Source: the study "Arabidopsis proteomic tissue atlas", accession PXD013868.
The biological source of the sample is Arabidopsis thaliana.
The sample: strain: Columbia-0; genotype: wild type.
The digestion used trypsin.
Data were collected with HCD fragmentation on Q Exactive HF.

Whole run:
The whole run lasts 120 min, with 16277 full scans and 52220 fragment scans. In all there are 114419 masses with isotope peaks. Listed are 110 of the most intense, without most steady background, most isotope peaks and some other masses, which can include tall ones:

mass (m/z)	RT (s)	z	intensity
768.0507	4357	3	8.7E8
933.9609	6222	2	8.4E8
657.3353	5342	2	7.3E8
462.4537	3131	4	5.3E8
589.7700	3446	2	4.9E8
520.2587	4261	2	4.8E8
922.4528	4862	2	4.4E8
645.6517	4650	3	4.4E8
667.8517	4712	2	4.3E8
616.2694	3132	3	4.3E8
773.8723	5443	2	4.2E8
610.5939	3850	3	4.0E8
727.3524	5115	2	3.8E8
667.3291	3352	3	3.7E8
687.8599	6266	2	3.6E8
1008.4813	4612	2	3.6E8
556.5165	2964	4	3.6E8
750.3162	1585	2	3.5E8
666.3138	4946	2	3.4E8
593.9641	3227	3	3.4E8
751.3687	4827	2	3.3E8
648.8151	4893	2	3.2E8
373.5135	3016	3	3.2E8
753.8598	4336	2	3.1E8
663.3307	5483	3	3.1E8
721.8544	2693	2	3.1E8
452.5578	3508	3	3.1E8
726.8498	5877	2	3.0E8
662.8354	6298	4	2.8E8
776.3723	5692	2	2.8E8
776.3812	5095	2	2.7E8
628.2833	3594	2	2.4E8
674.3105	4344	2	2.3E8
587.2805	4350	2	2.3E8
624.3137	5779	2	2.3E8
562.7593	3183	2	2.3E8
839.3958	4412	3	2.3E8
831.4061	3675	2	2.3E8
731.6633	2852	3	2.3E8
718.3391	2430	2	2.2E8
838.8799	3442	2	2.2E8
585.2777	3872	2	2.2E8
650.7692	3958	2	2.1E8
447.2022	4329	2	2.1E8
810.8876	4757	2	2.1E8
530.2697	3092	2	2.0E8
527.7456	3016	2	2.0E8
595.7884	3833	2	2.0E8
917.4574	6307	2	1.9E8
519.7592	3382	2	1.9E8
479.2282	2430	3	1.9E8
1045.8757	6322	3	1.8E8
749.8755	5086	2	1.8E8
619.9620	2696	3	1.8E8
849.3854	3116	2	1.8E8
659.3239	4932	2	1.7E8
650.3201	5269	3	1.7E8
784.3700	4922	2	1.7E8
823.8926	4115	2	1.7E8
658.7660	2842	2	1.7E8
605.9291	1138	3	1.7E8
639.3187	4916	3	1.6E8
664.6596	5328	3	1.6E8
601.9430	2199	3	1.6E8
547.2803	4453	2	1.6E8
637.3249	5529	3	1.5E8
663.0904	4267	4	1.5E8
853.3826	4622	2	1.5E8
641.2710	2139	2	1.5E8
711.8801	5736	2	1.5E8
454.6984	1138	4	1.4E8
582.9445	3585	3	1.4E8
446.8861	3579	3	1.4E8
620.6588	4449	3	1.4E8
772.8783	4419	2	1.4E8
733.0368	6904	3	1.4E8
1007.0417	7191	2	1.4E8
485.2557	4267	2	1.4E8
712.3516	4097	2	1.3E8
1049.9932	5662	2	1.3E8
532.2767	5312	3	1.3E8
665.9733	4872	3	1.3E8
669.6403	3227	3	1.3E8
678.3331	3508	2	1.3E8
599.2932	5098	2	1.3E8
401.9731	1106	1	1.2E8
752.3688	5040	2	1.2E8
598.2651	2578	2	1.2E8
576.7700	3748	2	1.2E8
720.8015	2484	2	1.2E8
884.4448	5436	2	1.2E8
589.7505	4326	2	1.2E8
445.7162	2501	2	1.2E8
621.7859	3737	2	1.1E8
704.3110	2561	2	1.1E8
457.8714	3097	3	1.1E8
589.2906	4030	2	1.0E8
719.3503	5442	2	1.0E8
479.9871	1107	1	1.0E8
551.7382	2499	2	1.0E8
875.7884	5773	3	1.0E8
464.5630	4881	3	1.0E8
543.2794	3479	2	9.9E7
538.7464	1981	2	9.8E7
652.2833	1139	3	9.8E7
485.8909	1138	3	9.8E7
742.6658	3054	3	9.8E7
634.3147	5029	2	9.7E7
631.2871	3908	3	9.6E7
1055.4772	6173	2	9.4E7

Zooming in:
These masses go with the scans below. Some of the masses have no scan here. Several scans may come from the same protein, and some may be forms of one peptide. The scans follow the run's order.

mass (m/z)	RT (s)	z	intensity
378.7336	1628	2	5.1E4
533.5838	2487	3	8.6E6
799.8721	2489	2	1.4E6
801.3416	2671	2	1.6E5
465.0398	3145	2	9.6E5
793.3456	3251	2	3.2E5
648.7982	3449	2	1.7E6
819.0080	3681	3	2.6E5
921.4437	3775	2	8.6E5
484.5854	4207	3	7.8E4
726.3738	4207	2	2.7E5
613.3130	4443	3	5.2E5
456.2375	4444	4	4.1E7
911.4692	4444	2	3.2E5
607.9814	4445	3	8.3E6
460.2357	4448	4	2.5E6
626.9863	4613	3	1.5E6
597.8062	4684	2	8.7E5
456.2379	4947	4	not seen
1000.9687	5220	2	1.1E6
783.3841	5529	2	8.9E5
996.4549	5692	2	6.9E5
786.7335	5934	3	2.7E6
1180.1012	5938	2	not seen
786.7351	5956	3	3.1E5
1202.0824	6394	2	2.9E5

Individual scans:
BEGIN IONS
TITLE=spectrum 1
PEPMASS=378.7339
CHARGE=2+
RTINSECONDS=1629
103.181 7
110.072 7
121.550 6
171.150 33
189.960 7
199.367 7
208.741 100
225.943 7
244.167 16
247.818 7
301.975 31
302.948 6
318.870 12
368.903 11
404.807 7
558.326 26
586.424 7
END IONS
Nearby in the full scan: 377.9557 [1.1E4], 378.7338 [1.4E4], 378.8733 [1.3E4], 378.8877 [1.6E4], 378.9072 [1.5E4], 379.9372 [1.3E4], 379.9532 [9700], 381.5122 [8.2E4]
Peak assignments: 171.15 a2, 244.17 y2, 558.33 y5
What it could be:
- VVSNLPK (60%)

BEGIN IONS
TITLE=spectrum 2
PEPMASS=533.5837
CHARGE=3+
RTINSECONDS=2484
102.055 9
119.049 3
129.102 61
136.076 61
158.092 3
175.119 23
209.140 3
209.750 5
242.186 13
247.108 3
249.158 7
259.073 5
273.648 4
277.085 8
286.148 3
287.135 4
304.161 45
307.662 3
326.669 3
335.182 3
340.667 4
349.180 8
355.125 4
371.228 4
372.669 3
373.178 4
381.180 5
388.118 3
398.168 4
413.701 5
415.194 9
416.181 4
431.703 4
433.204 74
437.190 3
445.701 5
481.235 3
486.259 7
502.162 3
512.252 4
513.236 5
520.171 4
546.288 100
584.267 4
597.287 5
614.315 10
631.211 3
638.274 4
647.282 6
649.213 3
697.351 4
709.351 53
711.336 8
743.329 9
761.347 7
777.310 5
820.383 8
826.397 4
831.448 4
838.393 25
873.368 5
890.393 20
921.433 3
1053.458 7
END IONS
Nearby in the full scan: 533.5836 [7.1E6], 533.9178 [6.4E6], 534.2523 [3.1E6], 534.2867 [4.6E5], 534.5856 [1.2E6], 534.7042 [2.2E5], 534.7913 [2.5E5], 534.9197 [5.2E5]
Peak assignments: 102.06 immonium E, 136.08 immonium Y, 158.09 y1-NH3, 175.12 y1, 242.19 b2, 259.07 int M[Oxidation]E-H2O, 273.65 y4++, 277.09 int M[Oxidation]E, 286.15 y2-H2O, 287.14 y2-NH3, 304.16 y2, 307.66 b5++, 371.23 b3, 372.67 b6-NH3++, 381.18 b6++, 415.19 y3-H2O, 416.18 y3-NH3, 433.20 y3, 437.19 b7-NH3++, 445.70 b7++, 486.26 b4, 512.25 precursor-CH4SO+++, 520.17 int EDQM[Oxidation], 546.29 y4, 597.29 b5-NH3, 614.32 b5, 697.35 b6-CH4SO, 709.35 y5, 743.33 y11++, 761.35 b6, 820.38 y6-H2O, 826.40 b7-CH4SO, 838.39 y6, 873.37 b7-NH3, 890.39 b7, 921.43 y7-CH4SO, 1053.46 b8
What it could be:
- LKEDQM[Oxidation]EYIEER (50%)
- LKEDQM[Oxidation]EYLEER (50%)

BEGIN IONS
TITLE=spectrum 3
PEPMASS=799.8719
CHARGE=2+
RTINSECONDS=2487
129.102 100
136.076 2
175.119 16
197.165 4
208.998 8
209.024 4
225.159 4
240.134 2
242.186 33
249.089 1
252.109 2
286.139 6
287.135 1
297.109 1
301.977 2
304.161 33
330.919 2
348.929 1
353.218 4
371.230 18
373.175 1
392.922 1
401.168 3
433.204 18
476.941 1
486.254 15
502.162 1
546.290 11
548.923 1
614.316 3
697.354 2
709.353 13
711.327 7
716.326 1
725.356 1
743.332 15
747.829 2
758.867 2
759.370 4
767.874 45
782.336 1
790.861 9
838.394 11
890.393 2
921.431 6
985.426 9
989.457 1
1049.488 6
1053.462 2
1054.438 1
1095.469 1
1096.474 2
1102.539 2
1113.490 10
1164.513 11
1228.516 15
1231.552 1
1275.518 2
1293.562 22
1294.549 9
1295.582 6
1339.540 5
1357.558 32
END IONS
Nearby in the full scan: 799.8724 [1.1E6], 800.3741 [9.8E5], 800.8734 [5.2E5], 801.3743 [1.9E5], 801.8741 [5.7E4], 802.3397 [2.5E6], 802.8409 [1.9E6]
Peak assignments: 136.08 immonium Y, 175.12 y1, 225.16 b2-NH3, 242.19 b2, 287.14 y2-NH3, 304.16 y2, 353.22 b3-H2O, 371.23 b3, 373.18 int KED, 433.20 y3, 486.25 b4, 546.29 y4, 614.32 b5, 697.35 b6-CH4SO, 709.35 y5, 711.33 y11-CH4SO++, 743.33 y11++, 767.87 precursor-CH4SO++, 790.86 precursor-H2O++, 838.39 y6, 890.39 b7, 921.43 y7-CH4SO, 985.43 y7, 989.46 b8-CH4SO, 1049.49 y8-CH4SO, 1053.46 b8, 1095.47 y8-H2O, 1102.54 b9-CH4SO, 1113.49 y8, 1164.51 y9-CH4SO, 1228.52 y9, 1293.56 y10-CH4SO, 1295.58 b10, 1339.54 y10-H2O, 1357.56 y10
What it could be:
- LKEDQM[Oxidation]EYIEER (50%)
- LKEDQM[Oxidation]EYLEER (50%)

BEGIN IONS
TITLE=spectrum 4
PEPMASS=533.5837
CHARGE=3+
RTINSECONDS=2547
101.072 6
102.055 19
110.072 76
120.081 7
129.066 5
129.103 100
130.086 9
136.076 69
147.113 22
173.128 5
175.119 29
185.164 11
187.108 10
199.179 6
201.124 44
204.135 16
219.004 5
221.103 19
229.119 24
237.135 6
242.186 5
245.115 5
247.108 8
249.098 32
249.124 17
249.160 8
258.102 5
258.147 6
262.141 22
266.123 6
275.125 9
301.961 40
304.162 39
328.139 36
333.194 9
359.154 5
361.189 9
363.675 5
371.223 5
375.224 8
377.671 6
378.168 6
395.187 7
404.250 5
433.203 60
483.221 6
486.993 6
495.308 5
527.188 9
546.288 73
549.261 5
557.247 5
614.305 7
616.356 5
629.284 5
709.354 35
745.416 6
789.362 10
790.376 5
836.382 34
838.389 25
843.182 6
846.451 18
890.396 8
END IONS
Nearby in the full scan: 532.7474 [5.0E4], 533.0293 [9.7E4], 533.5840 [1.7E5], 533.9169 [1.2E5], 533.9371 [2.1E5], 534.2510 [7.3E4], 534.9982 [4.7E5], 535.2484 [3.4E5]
Peak assignments: 101.07 immonium Q, 102.06 immonium E, 136.08 immonium Y, 175.12 y1, 242.19 b2, 304.16 y2, 371.22 b3, 433.20 y3, 546.29 y4, 557.25 y8++, 614.31 b5, 709.35 y5, 838.39 y6, 890.40 b7
What it could be:
- LKEDQM[Oxidation]EYIEER (50%)
- LKEDQM[Oxidation]EYLEER (50%)

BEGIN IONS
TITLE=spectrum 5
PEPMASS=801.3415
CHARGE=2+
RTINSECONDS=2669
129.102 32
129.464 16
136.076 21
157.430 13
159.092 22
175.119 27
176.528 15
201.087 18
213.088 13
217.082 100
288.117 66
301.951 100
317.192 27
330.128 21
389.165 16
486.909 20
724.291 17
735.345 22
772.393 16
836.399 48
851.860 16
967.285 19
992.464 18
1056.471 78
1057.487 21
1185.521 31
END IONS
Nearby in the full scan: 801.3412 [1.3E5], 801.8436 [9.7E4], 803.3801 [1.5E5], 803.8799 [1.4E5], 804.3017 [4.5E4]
Peak assignments: 136.08 immonium Y, 175.12 y1, 201.09 int AE, 217.08 b2, 288.12 b3, 317.19 y3, 330.13 int AEE, 735.35 y7, 772.39 y8-CH4SO, 836.40 y8, 1056.47 y10, 1185.52 y11
What it could be:
- TDAEEGYTM[Oxidation]EAAAAR (99%)

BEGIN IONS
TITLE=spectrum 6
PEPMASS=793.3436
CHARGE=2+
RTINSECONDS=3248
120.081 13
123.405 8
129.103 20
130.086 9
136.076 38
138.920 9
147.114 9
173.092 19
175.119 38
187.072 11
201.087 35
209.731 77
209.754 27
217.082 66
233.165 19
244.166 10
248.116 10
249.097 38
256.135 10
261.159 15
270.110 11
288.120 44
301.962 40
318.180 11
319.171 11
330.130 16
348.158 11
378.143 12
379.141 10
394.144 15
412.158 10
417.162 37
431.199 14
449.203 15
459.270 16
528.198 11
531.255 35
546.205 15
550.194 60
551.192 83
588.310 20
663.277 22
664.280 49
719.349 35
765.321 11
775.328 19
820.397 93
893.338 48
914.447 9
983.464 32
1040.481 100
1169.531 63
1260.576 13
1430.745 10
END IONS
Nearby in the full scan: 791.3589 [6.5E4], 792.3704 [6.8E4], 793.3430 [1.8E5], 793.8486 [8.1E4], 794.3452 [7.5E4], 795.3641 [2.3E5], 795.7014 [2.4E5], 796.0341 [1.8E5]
Relative to scan 5, the neutral mass is about 16.00 Da lighter. Shared peaks include that scan's b2, b3 and y1. Shifted by that mass: that scan's y7 to 719.35, y8 to 820.40, y10 to 1040.48, y11 to 1169.53.
Peak assignments: 136.08 immonium Y, 173.09 int AE-CO, 175.12 y1, 187.07 int DA, 201.09 int AE, 217.08 b2, 270.11 b3-H2O, 288.12 b3, 330.13 int AEE, 417.16 b4, 459.27 y5, 528.20 b5-H2O, 546.21 b5, 588.31 y6, 719.35 y7, 820.40 y8, 983.46 y9, 1040.48 y10, 1169.53 y11
What it could be:
- TDAEEGYTMEAAAAR (99%)

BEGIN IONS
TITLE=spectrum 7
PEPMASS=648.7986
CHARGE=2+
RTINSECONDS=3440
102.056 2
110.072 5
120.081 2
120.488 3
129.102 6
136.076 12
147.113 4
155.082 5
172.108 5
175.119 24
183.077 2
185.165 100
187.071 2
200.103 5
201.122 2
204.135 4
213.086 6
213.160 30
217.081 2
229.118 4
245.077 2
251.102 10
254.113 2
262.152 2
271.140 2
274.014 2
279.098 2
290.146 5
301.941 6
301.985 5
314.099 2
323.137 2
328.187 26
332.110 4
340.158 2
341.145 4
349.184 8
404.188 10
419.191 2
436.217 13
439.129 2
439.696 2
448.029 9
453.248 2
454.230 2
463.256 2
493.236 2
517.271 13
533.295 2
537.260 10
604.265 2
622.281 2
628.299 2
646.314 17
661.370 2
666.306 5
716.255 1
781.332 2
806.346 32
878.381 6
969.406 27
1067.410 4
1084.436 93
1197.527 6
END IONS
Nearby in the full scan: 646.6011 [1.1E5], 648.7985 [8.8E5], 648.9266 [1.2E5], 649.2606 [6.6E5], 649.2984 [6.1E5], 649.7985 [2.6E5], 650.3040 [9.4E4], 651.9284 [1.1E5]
Peak assignments: 102.06 immonium E, 136.08 immonium Y, 175.12 y1, 185.17 a2, 201.12 int ID-CO, 213.16 b2, 229.12 int ID, 251.10 int DY-CO, 279.10 int DY, 290.15 y2, 328.19 b3, 404.19 y3, 439.13 int DYC[Carbamidomethyl], 517.27 y4, 628.30 y5-H2O, 646.31 y5, 806.35 y6, 969.41 y7, 1067.41 y8-NH3, 1084.44 y8, 1197.53 y9
What it could be:
- VIDYC[Carbamidomethyl]ELNDR (99%)

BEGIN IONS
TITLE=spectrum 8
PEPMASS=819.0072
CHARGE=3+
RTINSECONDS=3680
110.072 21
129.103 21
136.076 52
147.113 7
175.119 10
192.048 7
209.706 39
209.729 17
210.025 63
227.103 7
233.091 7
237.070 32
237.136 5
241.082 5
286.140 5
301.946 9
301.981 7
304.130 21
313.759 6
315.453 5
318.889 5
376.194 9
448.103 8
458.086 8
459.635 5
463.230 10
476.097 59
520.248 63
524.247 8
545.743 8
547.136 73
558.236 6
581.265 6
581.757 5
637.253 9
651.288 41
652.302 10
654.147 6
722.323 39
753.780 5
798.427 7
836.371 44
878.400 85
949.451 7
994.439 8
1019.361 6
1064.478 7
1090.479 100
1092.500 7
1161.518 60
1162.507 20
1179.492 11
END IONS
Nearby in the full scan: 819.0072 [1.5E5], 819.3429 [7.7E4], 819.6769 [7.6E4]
Peak assignments: 175.12 y1, 286.14 int GLD, 376.19 y3, 463.23 y4, 520.25 y5, 651.29 y6, 722.32 y7, 753.78 b13++, 836.37 y8, 949.45 y9, 1019.36 b8, 1064.48 y10, 1179.49 y11
What it could be:
- C[Carbamidomethyl]KNNDEEESGLDDLNAMGSSNR (99%)

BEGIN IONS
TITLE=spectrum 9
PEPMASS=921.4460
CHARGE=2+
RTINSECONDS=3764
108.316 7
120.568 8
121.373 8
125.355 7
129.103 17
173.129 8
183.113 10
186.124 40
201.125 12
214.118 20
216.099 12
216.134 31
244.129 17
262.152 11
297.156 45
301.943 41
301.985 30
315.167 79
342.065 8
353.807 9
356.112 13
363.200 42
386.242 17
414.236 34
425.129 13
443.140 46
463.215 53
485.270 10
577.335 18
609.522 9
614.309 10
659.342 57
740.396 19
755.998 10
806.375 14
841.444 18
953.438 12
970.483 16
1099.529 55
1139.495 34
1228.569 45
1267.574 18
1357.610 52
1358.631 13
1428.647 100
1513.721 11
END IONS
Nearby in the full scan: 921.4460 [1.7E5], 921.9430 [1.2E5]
Peak assignments: 173.13 a2, 183.11 b2-H2O, 186.12 int NV-CO, 201.13 b2, 214.12 int NV, 216.10 int TN, 262.15 y2, 297.16 b3-H2O, 315.17 b3, 363.20 y3, 386.24 a4, 414.24 b4, 485.27 b5, 577.34 y5, 614.31 b6, 740.40 y6, 841.44 y7, 970.48 y8, 1099.53 y9, 1228.57 y10, 1357.61 y11, 1428.65 y12
What it could be:
- VTNVAEEEETYTITSR (99%)
Further peaks fit a co-eluting peptide: EEDSIQGEFM[Oxidation]PVGSDGK/2 at m/z 920.90, with 463.22 y5, 659.34 y7, 806.38 y8, 953.44 y9

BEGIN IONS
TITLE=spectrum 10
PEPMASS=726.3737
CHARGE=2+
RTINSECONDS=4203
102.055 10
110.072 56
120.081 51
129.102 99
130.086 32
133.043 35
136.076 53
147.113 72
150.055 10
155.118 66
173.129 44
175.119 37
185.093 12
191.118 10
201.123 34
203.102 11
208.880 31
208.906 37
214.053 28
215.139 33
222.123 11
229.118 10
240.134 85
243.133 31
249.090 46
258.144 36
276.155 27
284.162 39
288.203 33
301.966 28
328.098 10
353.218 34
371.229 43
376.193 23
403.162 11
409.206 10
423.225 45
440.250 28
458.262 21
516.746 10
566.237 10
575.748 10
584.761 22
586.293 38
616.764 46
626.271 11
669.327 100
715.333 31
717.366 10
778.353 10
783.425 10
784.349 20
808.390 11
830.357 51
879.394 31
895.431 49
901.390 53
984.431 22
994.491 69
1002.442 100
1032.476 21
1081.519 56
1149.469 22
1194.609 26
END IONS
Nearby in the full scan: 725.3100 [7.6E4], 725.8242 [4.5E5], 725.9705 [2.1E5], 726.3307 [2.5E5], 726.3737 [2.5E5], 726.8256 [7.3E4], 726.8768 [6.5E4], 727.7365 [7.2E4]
Peak assignments: 102.06 a1, 120.08 immonium F, 129.10 y1-H2O, 130.09 y1-NH3, 136.08 immonium Y, 147.11 y1, 240.13 b2-H2O, 258.14 b2, 353.22 b3-H2O, 371.23 b3, 409.21 y3, 423.23 int PIDP, 440.25 b4-H2O, 458.26 b4, 669.33 y5, 717.37 precursor-H2O++, 783.43 b7, 784.35 y6, 994.49 y8, 1081.52 y9, 1194.61 y10
What it could be:
- EKLSPIDPYFDK (99%)

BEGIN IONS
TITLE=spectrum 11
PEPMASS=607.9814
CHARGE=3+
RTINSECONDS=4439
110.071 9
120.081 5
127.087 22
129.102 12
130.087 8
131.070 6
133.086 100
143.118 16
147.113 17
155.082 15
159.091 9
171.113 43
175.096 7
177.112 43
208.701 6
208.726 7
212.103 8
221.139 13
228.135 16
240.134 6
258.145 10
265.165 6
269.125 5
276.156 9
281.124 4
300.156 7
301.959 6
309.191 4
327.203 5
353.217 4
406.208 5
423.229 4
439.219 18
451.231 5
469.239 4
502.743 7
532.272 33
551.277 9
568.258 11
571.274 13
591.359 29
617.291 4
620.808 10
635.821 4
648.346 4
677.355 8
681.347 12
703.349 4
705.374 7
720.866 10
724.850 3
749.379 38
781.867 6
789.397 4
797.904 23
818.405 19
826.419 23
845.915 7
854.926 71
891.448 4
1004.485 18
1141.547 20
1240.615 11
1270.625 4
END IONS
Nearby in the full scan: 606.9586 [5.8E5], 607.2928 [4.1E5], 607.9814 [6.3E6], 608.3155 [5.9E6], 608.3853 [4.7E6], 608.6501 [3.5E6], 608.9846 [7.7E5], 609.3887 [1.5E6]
Peak assignments: 110.07 immonium H, 127.09 int GP-CO, 129.10 y1-H2O, 130.09 y1-NH3, 143.12 a2, 147.11 y1, 155.08 int GP, 159.09 immonium W, 171.11 b2, 212.10 int GGP, 228.14 b3, 258.15 y2-H2O, 269.13 int GGPG, 276.16 y2, 439.22 y3, 451.23 b6-H2O, 469.24 b6, 502.74 y7++, 532.27 y13+++, 551.28 y14+++, 568.26 y4, 571.27 y8++, 620.81 y9++, 677.36 y10++, 681.35 y5, 720.87 y11++, 749.38 y12++, 789.40 y13-NH3++, 797.90 y13++, 818.41 y6, 826.42 y14++, 845.92 y15-H2O++, 854.93 y15++, 1004.49 y7, 1141.55 y8, 1240.62 y9
What it could be:
- LGGPGSIVHWHLEYEK (99%)

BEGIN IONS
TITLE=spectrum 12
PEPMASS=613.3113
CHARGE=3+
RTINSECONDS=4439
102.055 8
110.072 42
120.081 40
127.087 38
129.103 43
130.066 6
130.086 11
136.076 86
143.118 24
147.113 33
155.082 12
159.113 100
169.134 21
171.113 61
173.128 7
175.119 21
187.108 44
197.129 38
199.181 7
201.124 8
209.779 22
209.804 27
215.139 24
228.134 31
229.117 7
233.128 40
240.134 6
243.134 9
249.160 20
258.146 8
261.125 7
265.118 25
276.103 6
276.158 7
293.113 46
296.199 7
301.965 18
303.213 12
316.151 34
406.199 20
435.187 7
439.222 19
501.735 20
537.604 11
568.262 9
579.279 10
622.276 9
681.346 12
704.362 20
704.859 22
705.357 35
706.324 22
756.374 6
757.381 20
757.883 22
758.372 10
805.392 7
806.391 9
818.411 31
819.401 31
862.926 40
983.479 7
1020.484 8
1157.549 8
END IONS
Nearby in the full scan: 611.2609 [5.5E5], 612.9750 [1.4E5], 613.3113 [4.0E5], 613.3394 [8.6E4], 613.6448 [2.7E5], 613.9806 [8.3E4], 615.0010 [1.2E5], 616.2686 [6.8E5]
Compared with scan 11, the neutral mass is about 15.99 Da heavier. The peaks in common include that scan's b2, b3, y1, y2, y3, y4, y5 and y6. Shifted by that mass, divided by the ion's charge: that scan's y7 to 1020.48, y8 to 1157.55, y8++ to 579.28, y12++ to 757.38, y13+++ to 537.60.
Peak assignments: 102.06 immonium E, 110.07 immonium H, 129.10 y1-H2O, 130.07 y2-NH3++, 130.09 y1-NH3, 136.08 immonium Y, 143.12 a2, 147.11 y1, 171.11 b2, 228.13 b3, 258.15 y2-H2O, 276.16 y2, 406.20 int LEY, 439.22 y3, 501.74 y7-H2O++, 537.60 y13+++, 568.26 y4, 579.28 y8++, 681.35 y5, 757.38 y12++, 757.88 y12++ iso1, 818.41 y6, 862.93 y15++, 1020.48 y7, 1157.55 y8
What it could be:
- LGGPGSIVHW[Oxidation]HLEYEK (75%)

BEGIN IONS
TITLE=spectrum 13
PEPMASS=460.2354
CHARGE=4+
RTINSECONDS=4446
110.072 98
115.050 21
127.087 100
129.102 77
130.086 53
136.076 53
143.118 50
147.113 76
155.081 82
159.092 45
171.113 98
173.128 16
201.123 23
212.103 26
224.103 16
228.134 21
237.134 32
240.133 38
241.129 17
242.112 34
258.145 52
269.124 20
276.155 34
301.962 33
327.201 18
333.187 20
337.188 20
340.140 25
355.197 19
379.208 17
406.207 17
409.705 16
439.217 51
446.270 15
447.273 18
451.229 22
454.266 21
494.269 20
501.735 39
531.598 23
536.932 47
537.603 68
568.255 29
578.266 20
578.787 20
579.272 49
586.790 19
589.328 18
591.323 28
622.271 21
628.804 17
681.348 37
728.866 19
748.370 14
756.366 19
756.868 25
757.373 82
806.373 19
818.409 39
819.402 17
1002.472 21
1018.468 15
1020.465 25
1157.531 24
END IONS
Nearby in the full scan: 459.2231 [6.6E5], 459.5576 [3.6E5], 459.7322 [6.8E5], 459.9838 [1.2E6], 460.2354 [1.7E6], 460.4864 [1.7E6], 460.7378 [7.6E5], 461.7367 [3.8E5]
Relative to scan 11, the neutral mass is about 15.99 Da heavier. Recurring here: that scan's b2, b3, y1, y2, y3, y4, y5 and y6. Shifted by that mass, divided by the ion's charge: scan 11's y7 to 1020.47, y8 to 1157.53, y8++ to 579.27, y9++ to 628.80, y11++ to 728.87.
Peak assignments: 110.07 immonium H, 115.05 int GG, 127.09 int GP-CO, 129.10 y1-H2O, 130.09 y1-NH3, 136.08 immonium Y, 143.12 a2, 147.11 y1, 155.08 int GP, 159.09 immonium W, 171.11 b2, 173.13 int SI-CO, 201.12 int SI, 212.10 int GGP, 224.10 int PGS-H2O, 228.13 b3, 237.13 int VH, 242.11 int PGS, 258.15 y2-H2O, 269.12 int GGPG, 276.16 y2, 340.14 int HW[Oxidation], 355.20 int PGSI, 409.71 y6++, 439.22 y3, 451.23 b6-H2O, 454.27 int PGSIV, 501.74 y7-H2O++, 537.60 y13+++, 568.26 y4, 579.27 y8++, 591.32 int PGSIVH, 628.80 y9++, 681.35 y5, 728.87 y11++, 748.37 y12-H2O++, 757.37 y12++, 818.41 y6, 1002.47 y7-H2O, 1020.47 y7, 1157.53 y8
What it could be:
- LGGPGSIVHW[Oxidation]HLEYEK (90%)

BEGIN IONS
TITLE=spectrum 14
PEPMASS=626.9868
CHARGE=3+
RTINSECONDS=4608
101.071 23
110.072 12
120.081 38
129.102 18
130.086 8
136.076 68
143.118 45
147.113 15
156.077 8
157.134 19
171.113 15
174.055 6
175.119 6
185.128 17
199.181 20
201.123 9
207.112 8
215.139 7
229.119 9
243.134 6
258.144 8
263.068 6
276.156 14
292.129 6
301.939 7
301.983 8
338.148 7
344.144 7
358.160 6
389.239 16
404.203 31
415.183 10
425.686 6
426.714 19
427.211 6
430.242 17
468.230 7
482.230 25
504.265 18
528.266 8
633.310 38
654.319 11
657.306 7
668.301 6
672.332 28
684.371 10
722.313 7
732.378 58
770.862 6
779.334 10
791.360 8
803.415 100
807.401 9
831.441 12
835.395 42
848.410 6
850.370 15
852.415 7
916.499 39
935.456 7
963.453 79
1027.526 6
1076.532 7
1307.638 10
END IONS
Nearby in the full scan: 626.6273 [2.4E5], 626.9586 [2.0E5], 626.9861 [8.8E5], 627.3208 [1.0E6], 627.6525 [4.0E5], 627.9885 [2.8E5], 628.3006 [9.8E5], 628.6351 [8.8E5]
Peak assignments: 101.07 immonium Q, 129.10 y1-H2O, 130.09 y1-NH3, 136.08 immonium Y, 143.12 int AV-CO, 147.11 y1, 157.13 a2, 171.11 int AV, 185.13 b2, 201.12 int VE-CO, 215.14 int LE-CO, 229.12 int VE, 243.13 int LE, 258.14 y2-H2O, 276.16 y2, 292.13 int YQ, 344.14 int VED, 358.16 int EDL, 389.24 y3, 415.18 int AVED, 482.23 b8++, 504.27 y4, 633.31 y5, 654.32 b6-H2O, 672.33 b6, 732.38 y6, 803.42 y7, 807.40 a7, 835.40 b7, 916.50 y8, 935.46 a8, 963.45 b8, 1027.53 y9-NH3, 1076.53 b9
What it could be:
- LADRDTYQIAVEDLEK (99%)

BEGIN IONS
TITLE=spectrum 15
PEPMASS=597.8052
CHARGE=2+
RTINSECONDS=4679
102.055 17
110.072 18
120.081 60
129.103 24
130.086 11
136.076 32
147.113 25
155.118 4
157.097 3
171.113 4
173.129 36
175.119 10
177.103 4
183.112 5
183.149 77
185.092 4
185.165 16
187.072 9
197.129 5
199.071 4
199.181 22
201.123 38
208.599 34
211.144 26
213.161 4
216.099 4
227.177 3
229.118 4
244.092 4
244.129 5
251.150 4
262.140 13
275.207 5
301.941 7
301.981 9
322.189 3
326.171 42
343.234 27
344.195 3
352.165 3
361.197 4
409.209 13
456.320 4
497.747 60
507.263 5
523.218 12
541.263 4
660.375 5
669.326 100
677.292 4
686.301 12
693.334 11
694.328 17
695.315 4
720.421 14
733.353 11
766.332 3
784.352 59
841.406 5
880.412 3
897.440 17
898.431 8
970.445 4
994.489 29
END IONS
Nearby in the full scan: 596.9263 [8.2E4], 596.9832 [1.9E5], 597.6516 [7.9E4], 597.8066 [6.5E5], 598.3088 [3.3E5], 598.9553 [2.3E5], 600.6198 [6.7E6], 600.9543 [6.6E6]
Against scan 10, this peptide measures about 257.14 Da lighter. Shared peaks include that scan's y1, y3, y5, y6 and y8. Shifted by that mass: that scan's b4 to 201.12 (b2 here).
Peak assignments: 120.08 immonium F, 129.10 y1-H2O, 130.09 y1-NH3, 136.08 immonium Y, 147.11 y1, 157.10 int SP-CO, 173.13 a2, 183.11 b2-H2O, 183.15 int PI-CO, 185.09 int SP, 201.12 b2, 211.14 int PI, 229.12 int ID, 244.13 y2-H2O, 262.14 y2, 326.17 int PID, 409.21 y3, 497.75 y8++, 523.22 int DPYF, 541.26 y9++, 669.33 y5, 733.35 int PIDPYF, 784.35 y6, 880.41 y7-NH3, 897.44 y7, 994.49 y8
What it could be:
- LSPIDPYFDK (99%)

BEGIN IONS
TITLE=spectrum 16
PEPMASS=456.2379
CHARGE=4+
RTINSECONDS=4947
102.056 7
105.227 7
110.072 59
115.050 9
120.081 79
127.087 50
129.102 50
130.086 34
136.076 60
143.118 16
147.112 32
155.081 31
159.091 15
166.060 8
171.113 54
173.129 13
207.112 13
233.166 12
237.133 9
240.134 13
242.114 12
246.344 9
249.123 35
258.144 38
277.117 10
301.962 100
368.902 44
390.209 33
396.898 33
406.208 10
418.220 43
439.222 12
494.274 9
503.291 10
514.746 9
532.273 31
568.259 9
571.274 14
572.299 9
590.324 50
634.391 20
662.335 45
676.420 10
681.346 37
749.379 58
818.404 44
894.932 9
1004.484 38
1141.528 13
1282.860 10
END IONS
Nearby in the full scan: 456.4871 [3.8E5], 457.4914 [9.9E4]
Same neutral mass as scan 11, in a different charge state, but 8 min later. Recurring here: scan 11's y3, y4, y5, y6, y7, y8++, y12++ and y13+++.
Peak assignments: 102.06 immonium E, 110.07 immonium H, 115.05 int GG, 127.09 int GP-CO, 129.10 y1-H2O, 130.09 y1-NH3, 136.08 immonium Y, 143.12 a2, 147.11 y1, 155.08 int GP, 159.09 immonium W, 171.11 b2, 237.13 int VH, 242.11 int PGS, 258.14 y2-H2O, 439.22 y3, 532.27 y13+++, 568.26 y4, 571.27 y8++, 681.35 y5, 749.38 y12++, 818.40 y6, 1004.48 y7
What it could be:
- LGGPGSIVHWHLEYEK (99%)

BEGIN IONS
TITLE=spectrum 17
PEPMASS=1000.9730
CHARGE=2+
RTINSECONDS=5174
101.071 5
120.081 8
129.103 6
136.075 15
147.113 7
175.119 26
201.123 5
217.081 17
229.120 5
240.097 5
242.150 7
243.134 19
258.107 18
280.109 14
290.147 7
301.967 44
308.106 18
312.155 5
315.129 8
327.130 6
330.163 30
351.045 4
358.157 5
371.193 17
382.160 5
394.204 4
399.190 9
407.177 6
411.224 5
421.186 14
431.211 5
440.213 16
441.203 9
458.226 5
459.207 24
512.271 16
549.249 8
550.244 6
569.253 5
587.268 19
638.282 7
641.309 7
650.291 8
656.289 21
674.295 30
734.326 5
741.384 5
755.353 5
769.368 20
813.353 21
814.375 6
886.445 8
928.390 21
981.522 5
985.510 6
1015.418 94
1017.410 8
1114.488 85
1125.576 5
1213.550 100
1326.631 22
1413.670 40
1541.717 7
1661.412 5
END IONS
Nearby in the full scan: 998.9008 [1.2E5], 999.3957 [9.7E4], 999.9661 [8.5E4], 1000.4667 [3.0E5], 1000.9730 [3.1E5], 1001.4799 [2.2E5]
Peak assignments: nothing assigned
What it could be: none found

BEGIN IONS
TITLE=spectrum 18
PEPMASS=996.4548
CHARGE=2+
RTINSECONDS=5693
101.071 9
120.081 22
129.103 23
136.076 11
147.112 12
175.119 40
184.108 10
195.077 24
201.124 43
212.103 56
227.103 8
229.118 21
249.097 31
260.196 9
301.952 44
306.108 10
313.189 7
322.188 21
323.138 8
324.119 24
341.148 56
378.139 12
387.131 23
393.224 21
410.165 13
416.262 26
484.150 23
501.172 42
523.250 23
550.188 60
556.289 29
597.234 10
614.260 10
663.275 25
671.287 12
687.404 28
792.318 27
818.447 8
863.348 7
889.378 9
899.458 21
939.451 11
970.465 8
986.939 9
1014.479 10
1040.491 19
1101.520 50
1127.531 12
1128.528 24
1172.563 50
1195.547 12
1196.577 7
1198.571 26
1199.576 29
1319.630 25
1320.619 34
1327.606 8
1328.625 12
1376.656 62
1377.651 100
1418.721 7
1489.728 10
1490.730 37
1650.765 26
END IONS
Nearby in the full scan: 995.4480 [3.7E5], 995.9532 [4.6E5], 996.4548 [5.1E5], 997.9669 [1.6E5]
Peak assignments: 120.08 immonium F, 136.08 immonium Y, 175.12 y1, 184.11 a2, 195.08 b2-NH3, 212.10 b2, 227.10 int PE, 322.19 y2, 323.14 b3-H2O, 324.12 b3-NH3, 341.15 b3, 387.13 int PEC[Carbamidomethyl], 393.22 y3, 484.15 b4-NH3, 501.17 b4, 556.29 y4, 597.23 b5-NH3, 614.26 b5, 671.29 b6, 889.38 b8, 899.46 y7, 986.94 precursor-NH3++, 1014.48 y8, 1101.52 y9, 1172.56 y10, 1319.63 y11, 1376.66 y12, 1377.65 y12 iso1, 1489.73 y13, 1490.73 y13 iso1
What it could be:
- NPEC[Carbamidomethyl]LGFASDTEIYAFR isolated at M+2 (99%)

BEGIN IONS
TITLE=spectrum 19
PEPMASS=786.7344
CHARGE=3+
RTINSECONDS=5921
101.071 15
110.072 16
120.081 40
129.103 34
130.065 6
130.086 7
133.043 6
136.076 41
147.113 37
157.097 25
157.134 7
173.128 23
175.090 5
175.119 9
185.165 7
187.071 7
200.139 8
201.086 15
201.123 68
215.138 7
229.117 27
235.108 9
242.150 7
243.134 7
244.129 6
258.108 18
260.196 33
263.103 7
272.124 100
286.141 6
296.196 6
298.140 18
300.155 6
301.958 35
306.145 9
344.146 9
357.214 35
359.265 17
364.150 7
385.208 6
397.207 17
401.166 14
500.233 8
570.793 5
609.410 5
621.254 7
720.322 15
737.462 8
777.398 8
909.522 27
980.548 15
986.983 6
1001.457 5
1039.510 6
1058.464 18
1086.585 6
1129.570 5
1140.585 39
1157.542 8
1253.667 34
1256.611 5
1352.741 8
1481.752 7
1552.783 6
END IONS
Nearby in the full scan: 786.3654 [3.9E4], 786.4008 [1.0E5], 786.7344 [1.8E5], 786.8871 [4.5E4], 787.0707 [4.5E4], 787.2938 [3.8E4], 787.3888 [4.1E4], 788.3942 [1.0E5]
Peak assignments: 101.07 immonium Q, 110.07 immonium H, 129.10 a2, 130.09 y1-NH3, 133.04 immonium C(cam), 136.08 immonium Y, 147.11 y1, 157.10 b2, 187.07 int DA, 201.09 int AE, 201.12 int DI-CO, 229.12 int DI, 235.11 int AY, 244.13 a3, 258.11 int DAA, 260.20 y2, 272.12 b3, 286.14 int GDI, 300.16 int IDA, 306.15 int AAY, 344.15 int DID, 357.21 a4, 359.27 y3, 364.15 int YAE, 385.21 b4, 401.17 int GDID, 500.23 b5, 570.79 y10++, 609.41 y5, 737.46 y6, 909.52 y8, 980.55 y9, 986.98 y18++, 1129.57 y21++, 1140.59 y10, 1253.67 y11, 1352.74 y12, 1481.75 y13
What it could be:
- VGDIDAAYAEVLC[Carbamidomethyl]AGDQHLVIK isolated at M+1 (90%)

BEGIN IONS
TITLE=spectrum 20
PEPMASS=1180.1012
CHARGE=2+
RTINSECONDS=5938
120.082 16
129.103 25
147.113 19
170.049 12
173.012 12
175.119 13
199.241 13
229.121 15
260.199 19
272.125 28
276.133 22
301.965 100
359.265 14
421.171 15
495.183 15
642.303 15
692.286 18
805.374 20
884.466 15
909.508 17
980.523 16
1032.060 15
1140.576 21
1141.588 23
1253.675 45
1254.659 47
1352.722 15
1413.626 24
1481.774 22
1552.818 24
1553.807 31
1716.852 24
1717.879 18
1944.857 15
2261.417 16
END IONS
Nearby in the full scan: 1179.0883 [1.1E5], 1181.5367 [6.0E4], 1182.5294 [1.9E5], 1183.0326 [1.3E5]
Peak assignments: 129.10 a2, 147.11 y1, 260.20 y2, 272.13 b3, 359.27 y3, 421.17 int DAAY, 642.30 b7, 805.37 b8, 909.51 y8, 1140.58 y10, 1141.59 y10 iso1, 1253.68 y11, 1352.72 y12, 1481.77 y13, 1552.82 y14
What it could be:
- VGDIDAAYAEVLC[Carbamidomethyl]AGDQHLVIK isolated at M+2 (99%)

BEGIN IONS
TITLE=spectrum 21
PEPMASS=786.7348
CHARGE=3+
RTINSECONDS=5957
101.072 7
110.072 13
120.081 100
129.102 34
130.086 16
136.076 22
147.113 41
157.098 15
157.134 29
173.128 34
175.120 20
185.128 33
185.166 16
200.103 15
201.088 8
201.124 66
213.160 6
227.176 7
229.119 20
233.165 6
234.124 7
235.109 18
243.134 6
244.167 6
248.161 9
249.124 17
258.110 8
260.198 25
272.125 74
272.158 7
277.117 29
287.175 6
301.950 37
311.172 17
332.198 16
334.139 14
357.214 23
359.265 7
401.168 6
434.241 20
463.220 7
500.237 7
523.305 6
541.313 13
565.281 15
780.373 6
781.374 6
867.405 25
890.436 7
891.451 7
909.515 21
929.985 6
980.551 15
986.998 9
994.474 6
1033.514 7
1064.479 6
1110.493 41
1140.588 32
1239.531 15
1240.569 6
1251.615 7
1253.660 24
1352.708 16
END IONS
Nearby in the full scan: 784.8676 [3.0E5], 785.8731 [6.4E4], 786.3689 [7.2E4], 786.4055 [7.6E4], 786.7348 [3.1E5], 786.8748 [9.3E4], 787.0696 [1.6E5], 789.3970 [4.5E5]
Peak assignments: 101.07 immonium Q, 110.07 immonium H, 129.10 a2, 130.09 y1-NH3, 136.08 immonium Y, 147.11 y1, 157.10 b2, 258.11 int DAA, 260.20 y2, 272.13 b3, 359.27 y3, 401.17 int GDID, 463.22 int YAEV, 500.24 b5, 909.52 y8, 980.55 y9, 987.00 y18++, 1140.59 y10, 1253.66 y11
What it could be:
- VGDIDAAYAEVLC[Carbamidomethyl]AGDQHLVIK isolated at M+1 (99%)

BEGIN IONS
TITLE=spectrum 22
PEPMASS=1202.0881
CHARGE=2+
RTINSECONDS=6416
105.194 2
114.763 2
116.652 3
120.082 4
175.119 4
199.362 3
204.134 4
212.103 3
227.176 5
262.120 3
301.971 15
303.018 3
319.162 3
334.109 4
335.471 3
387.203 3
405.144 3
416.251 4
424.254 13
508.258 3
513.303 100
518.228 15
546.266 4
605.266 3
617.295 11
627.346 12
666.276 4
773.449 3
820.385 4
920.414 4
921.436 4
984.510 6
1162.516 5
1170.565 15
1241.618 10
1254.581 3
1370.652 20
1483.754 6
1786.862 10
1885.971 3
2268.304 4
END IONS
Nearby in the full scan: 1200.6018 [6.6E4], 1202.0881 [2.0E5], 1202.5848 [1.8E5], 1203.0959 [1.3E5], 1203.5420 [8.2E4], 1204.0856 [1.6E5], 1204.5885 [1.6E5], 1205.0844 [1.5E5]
Peak assignments: 212.10 int NP, 334.11 int DAM[Oxidation], 405.14 int ADAM[Oxidation], 416.25 y4, 424.25 int PPTK, 513.30 y5, 518.23 b5, 617.30 b6, 627.35 y6, 920.41 b8, 984.51 y9, 1170.57 y10, 1241.62 y11, 1370.65 y12, 1483.75 y13, 1786.86 y15
What it could be:
- LADAM[Oxidation]VTW[Oxidation]IEAWDELNPPTKA (75%)

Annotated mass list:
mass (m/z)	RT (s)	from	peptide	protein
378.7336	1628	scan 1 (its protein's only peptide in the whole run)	VVSNLPK (uncertain)	CAP-D3, if the peptide is right (rests on one peptide)
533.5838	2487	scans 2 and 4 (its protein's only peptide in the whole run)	LKEDQM[Oxidation]EYIEER (I or L uncertain)	HSP90-3 (or a close relative) (rests on one peptide)
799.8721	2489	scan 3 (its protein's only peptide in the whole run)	LKEDQM[Oxidation]EYIEER (I or L uncertain)	HSP90-3 (or a close relative) (rests on one peptide)
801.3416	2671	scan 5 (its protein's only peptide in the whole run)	TDAEEGYTM[Oxidation]EAAAAR	CDP1 (rests on one peptide)
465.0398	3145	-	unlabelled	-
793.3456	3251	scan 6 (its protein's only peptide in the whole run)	TDAEEGYTMEAAAAR	CDP1 (rests on one peptide)
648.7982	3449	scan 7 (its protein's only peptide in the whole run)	VIDYC[Carbamidomethyl]ELNDR	Binding protein (A0MEQ1) (rests on one peptide)
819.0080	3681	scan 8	C[Carbamidomethyl]KNNDEEESGLDDLNAMGSSNR	TOR1
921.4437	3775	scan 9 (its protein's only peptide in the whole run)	VTNVAEEEETYTITSR	SBT2.6 (rests on one peptide)
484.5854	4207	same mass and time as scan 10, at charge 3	EKLSPIDPYFDK	RGP1
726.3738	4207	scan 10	EKLSPIDPYFDK	RGP1
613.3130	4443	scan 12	LGGPGSIVHW[Oxidation]HLEYEK (uncertain)	MLP28, if the peptide is right
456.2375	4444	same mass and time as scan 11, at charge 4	LGGPGSIVHWHLEYEK	MLP28
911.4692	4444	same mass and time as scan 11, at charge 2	LGGPGSIVHWHLEYEK	MLP28
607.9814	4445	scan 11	LGGPGSIVHWHLEYEK	MLP28
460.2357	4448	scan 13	LGGPGSIVHW[Oxidation]HLEYEK	MLP28
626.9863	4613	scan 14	LADRDTYQIAVEDLEK	TOR1
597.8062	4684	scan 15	LSPIDPYFDK	RGP1
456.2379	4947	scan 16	LGGPGSIVHWHLEYEK	MLP28
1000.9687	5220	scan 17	unlabelled	-
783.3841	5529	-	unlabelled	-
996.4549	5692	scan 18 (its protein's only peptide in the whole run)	NPEC[Carbamidomethyl]LGFASDTEIYAFR isolated at M+2	SBT6.1 (rests on one peptide)
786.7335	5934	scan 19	VGDIDAAYAEVLC[Carbamidomethyl]AGDQHLVIK isolated at M+1	TOR1
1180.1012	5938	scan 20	VGDIDAAYAEVLC[Carbamidomethyl]AGDQHLVIK isolated at M+2	TOR1
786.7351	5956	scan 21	VGDIDAAYAEVLC[Carbamidomethyl]AGDQHLVIK isolated at M+1	TOR1
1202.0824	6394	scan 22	LADAM[Oxidation]VTW[Oxidation]IEAWDELNPPTKA (uncertain)	RGP1, if the peptide is right

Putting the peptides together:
- Scans 8, 14, 19, 20 and 21: 3 peptides of Microtubule-associated protein TORTIFOLIA1 (TOR1, Q9T041). These scans cover residues 53-68, 423-444 and 735-756 of its 864 residues.
- Scans 10 and 15: 2 peptides of UDP-arabinopyranose mutase 1 (RGP1, Q9SRT9). These scans cover residues 325-336 of its 357 residues. Scan 22 may belong here too.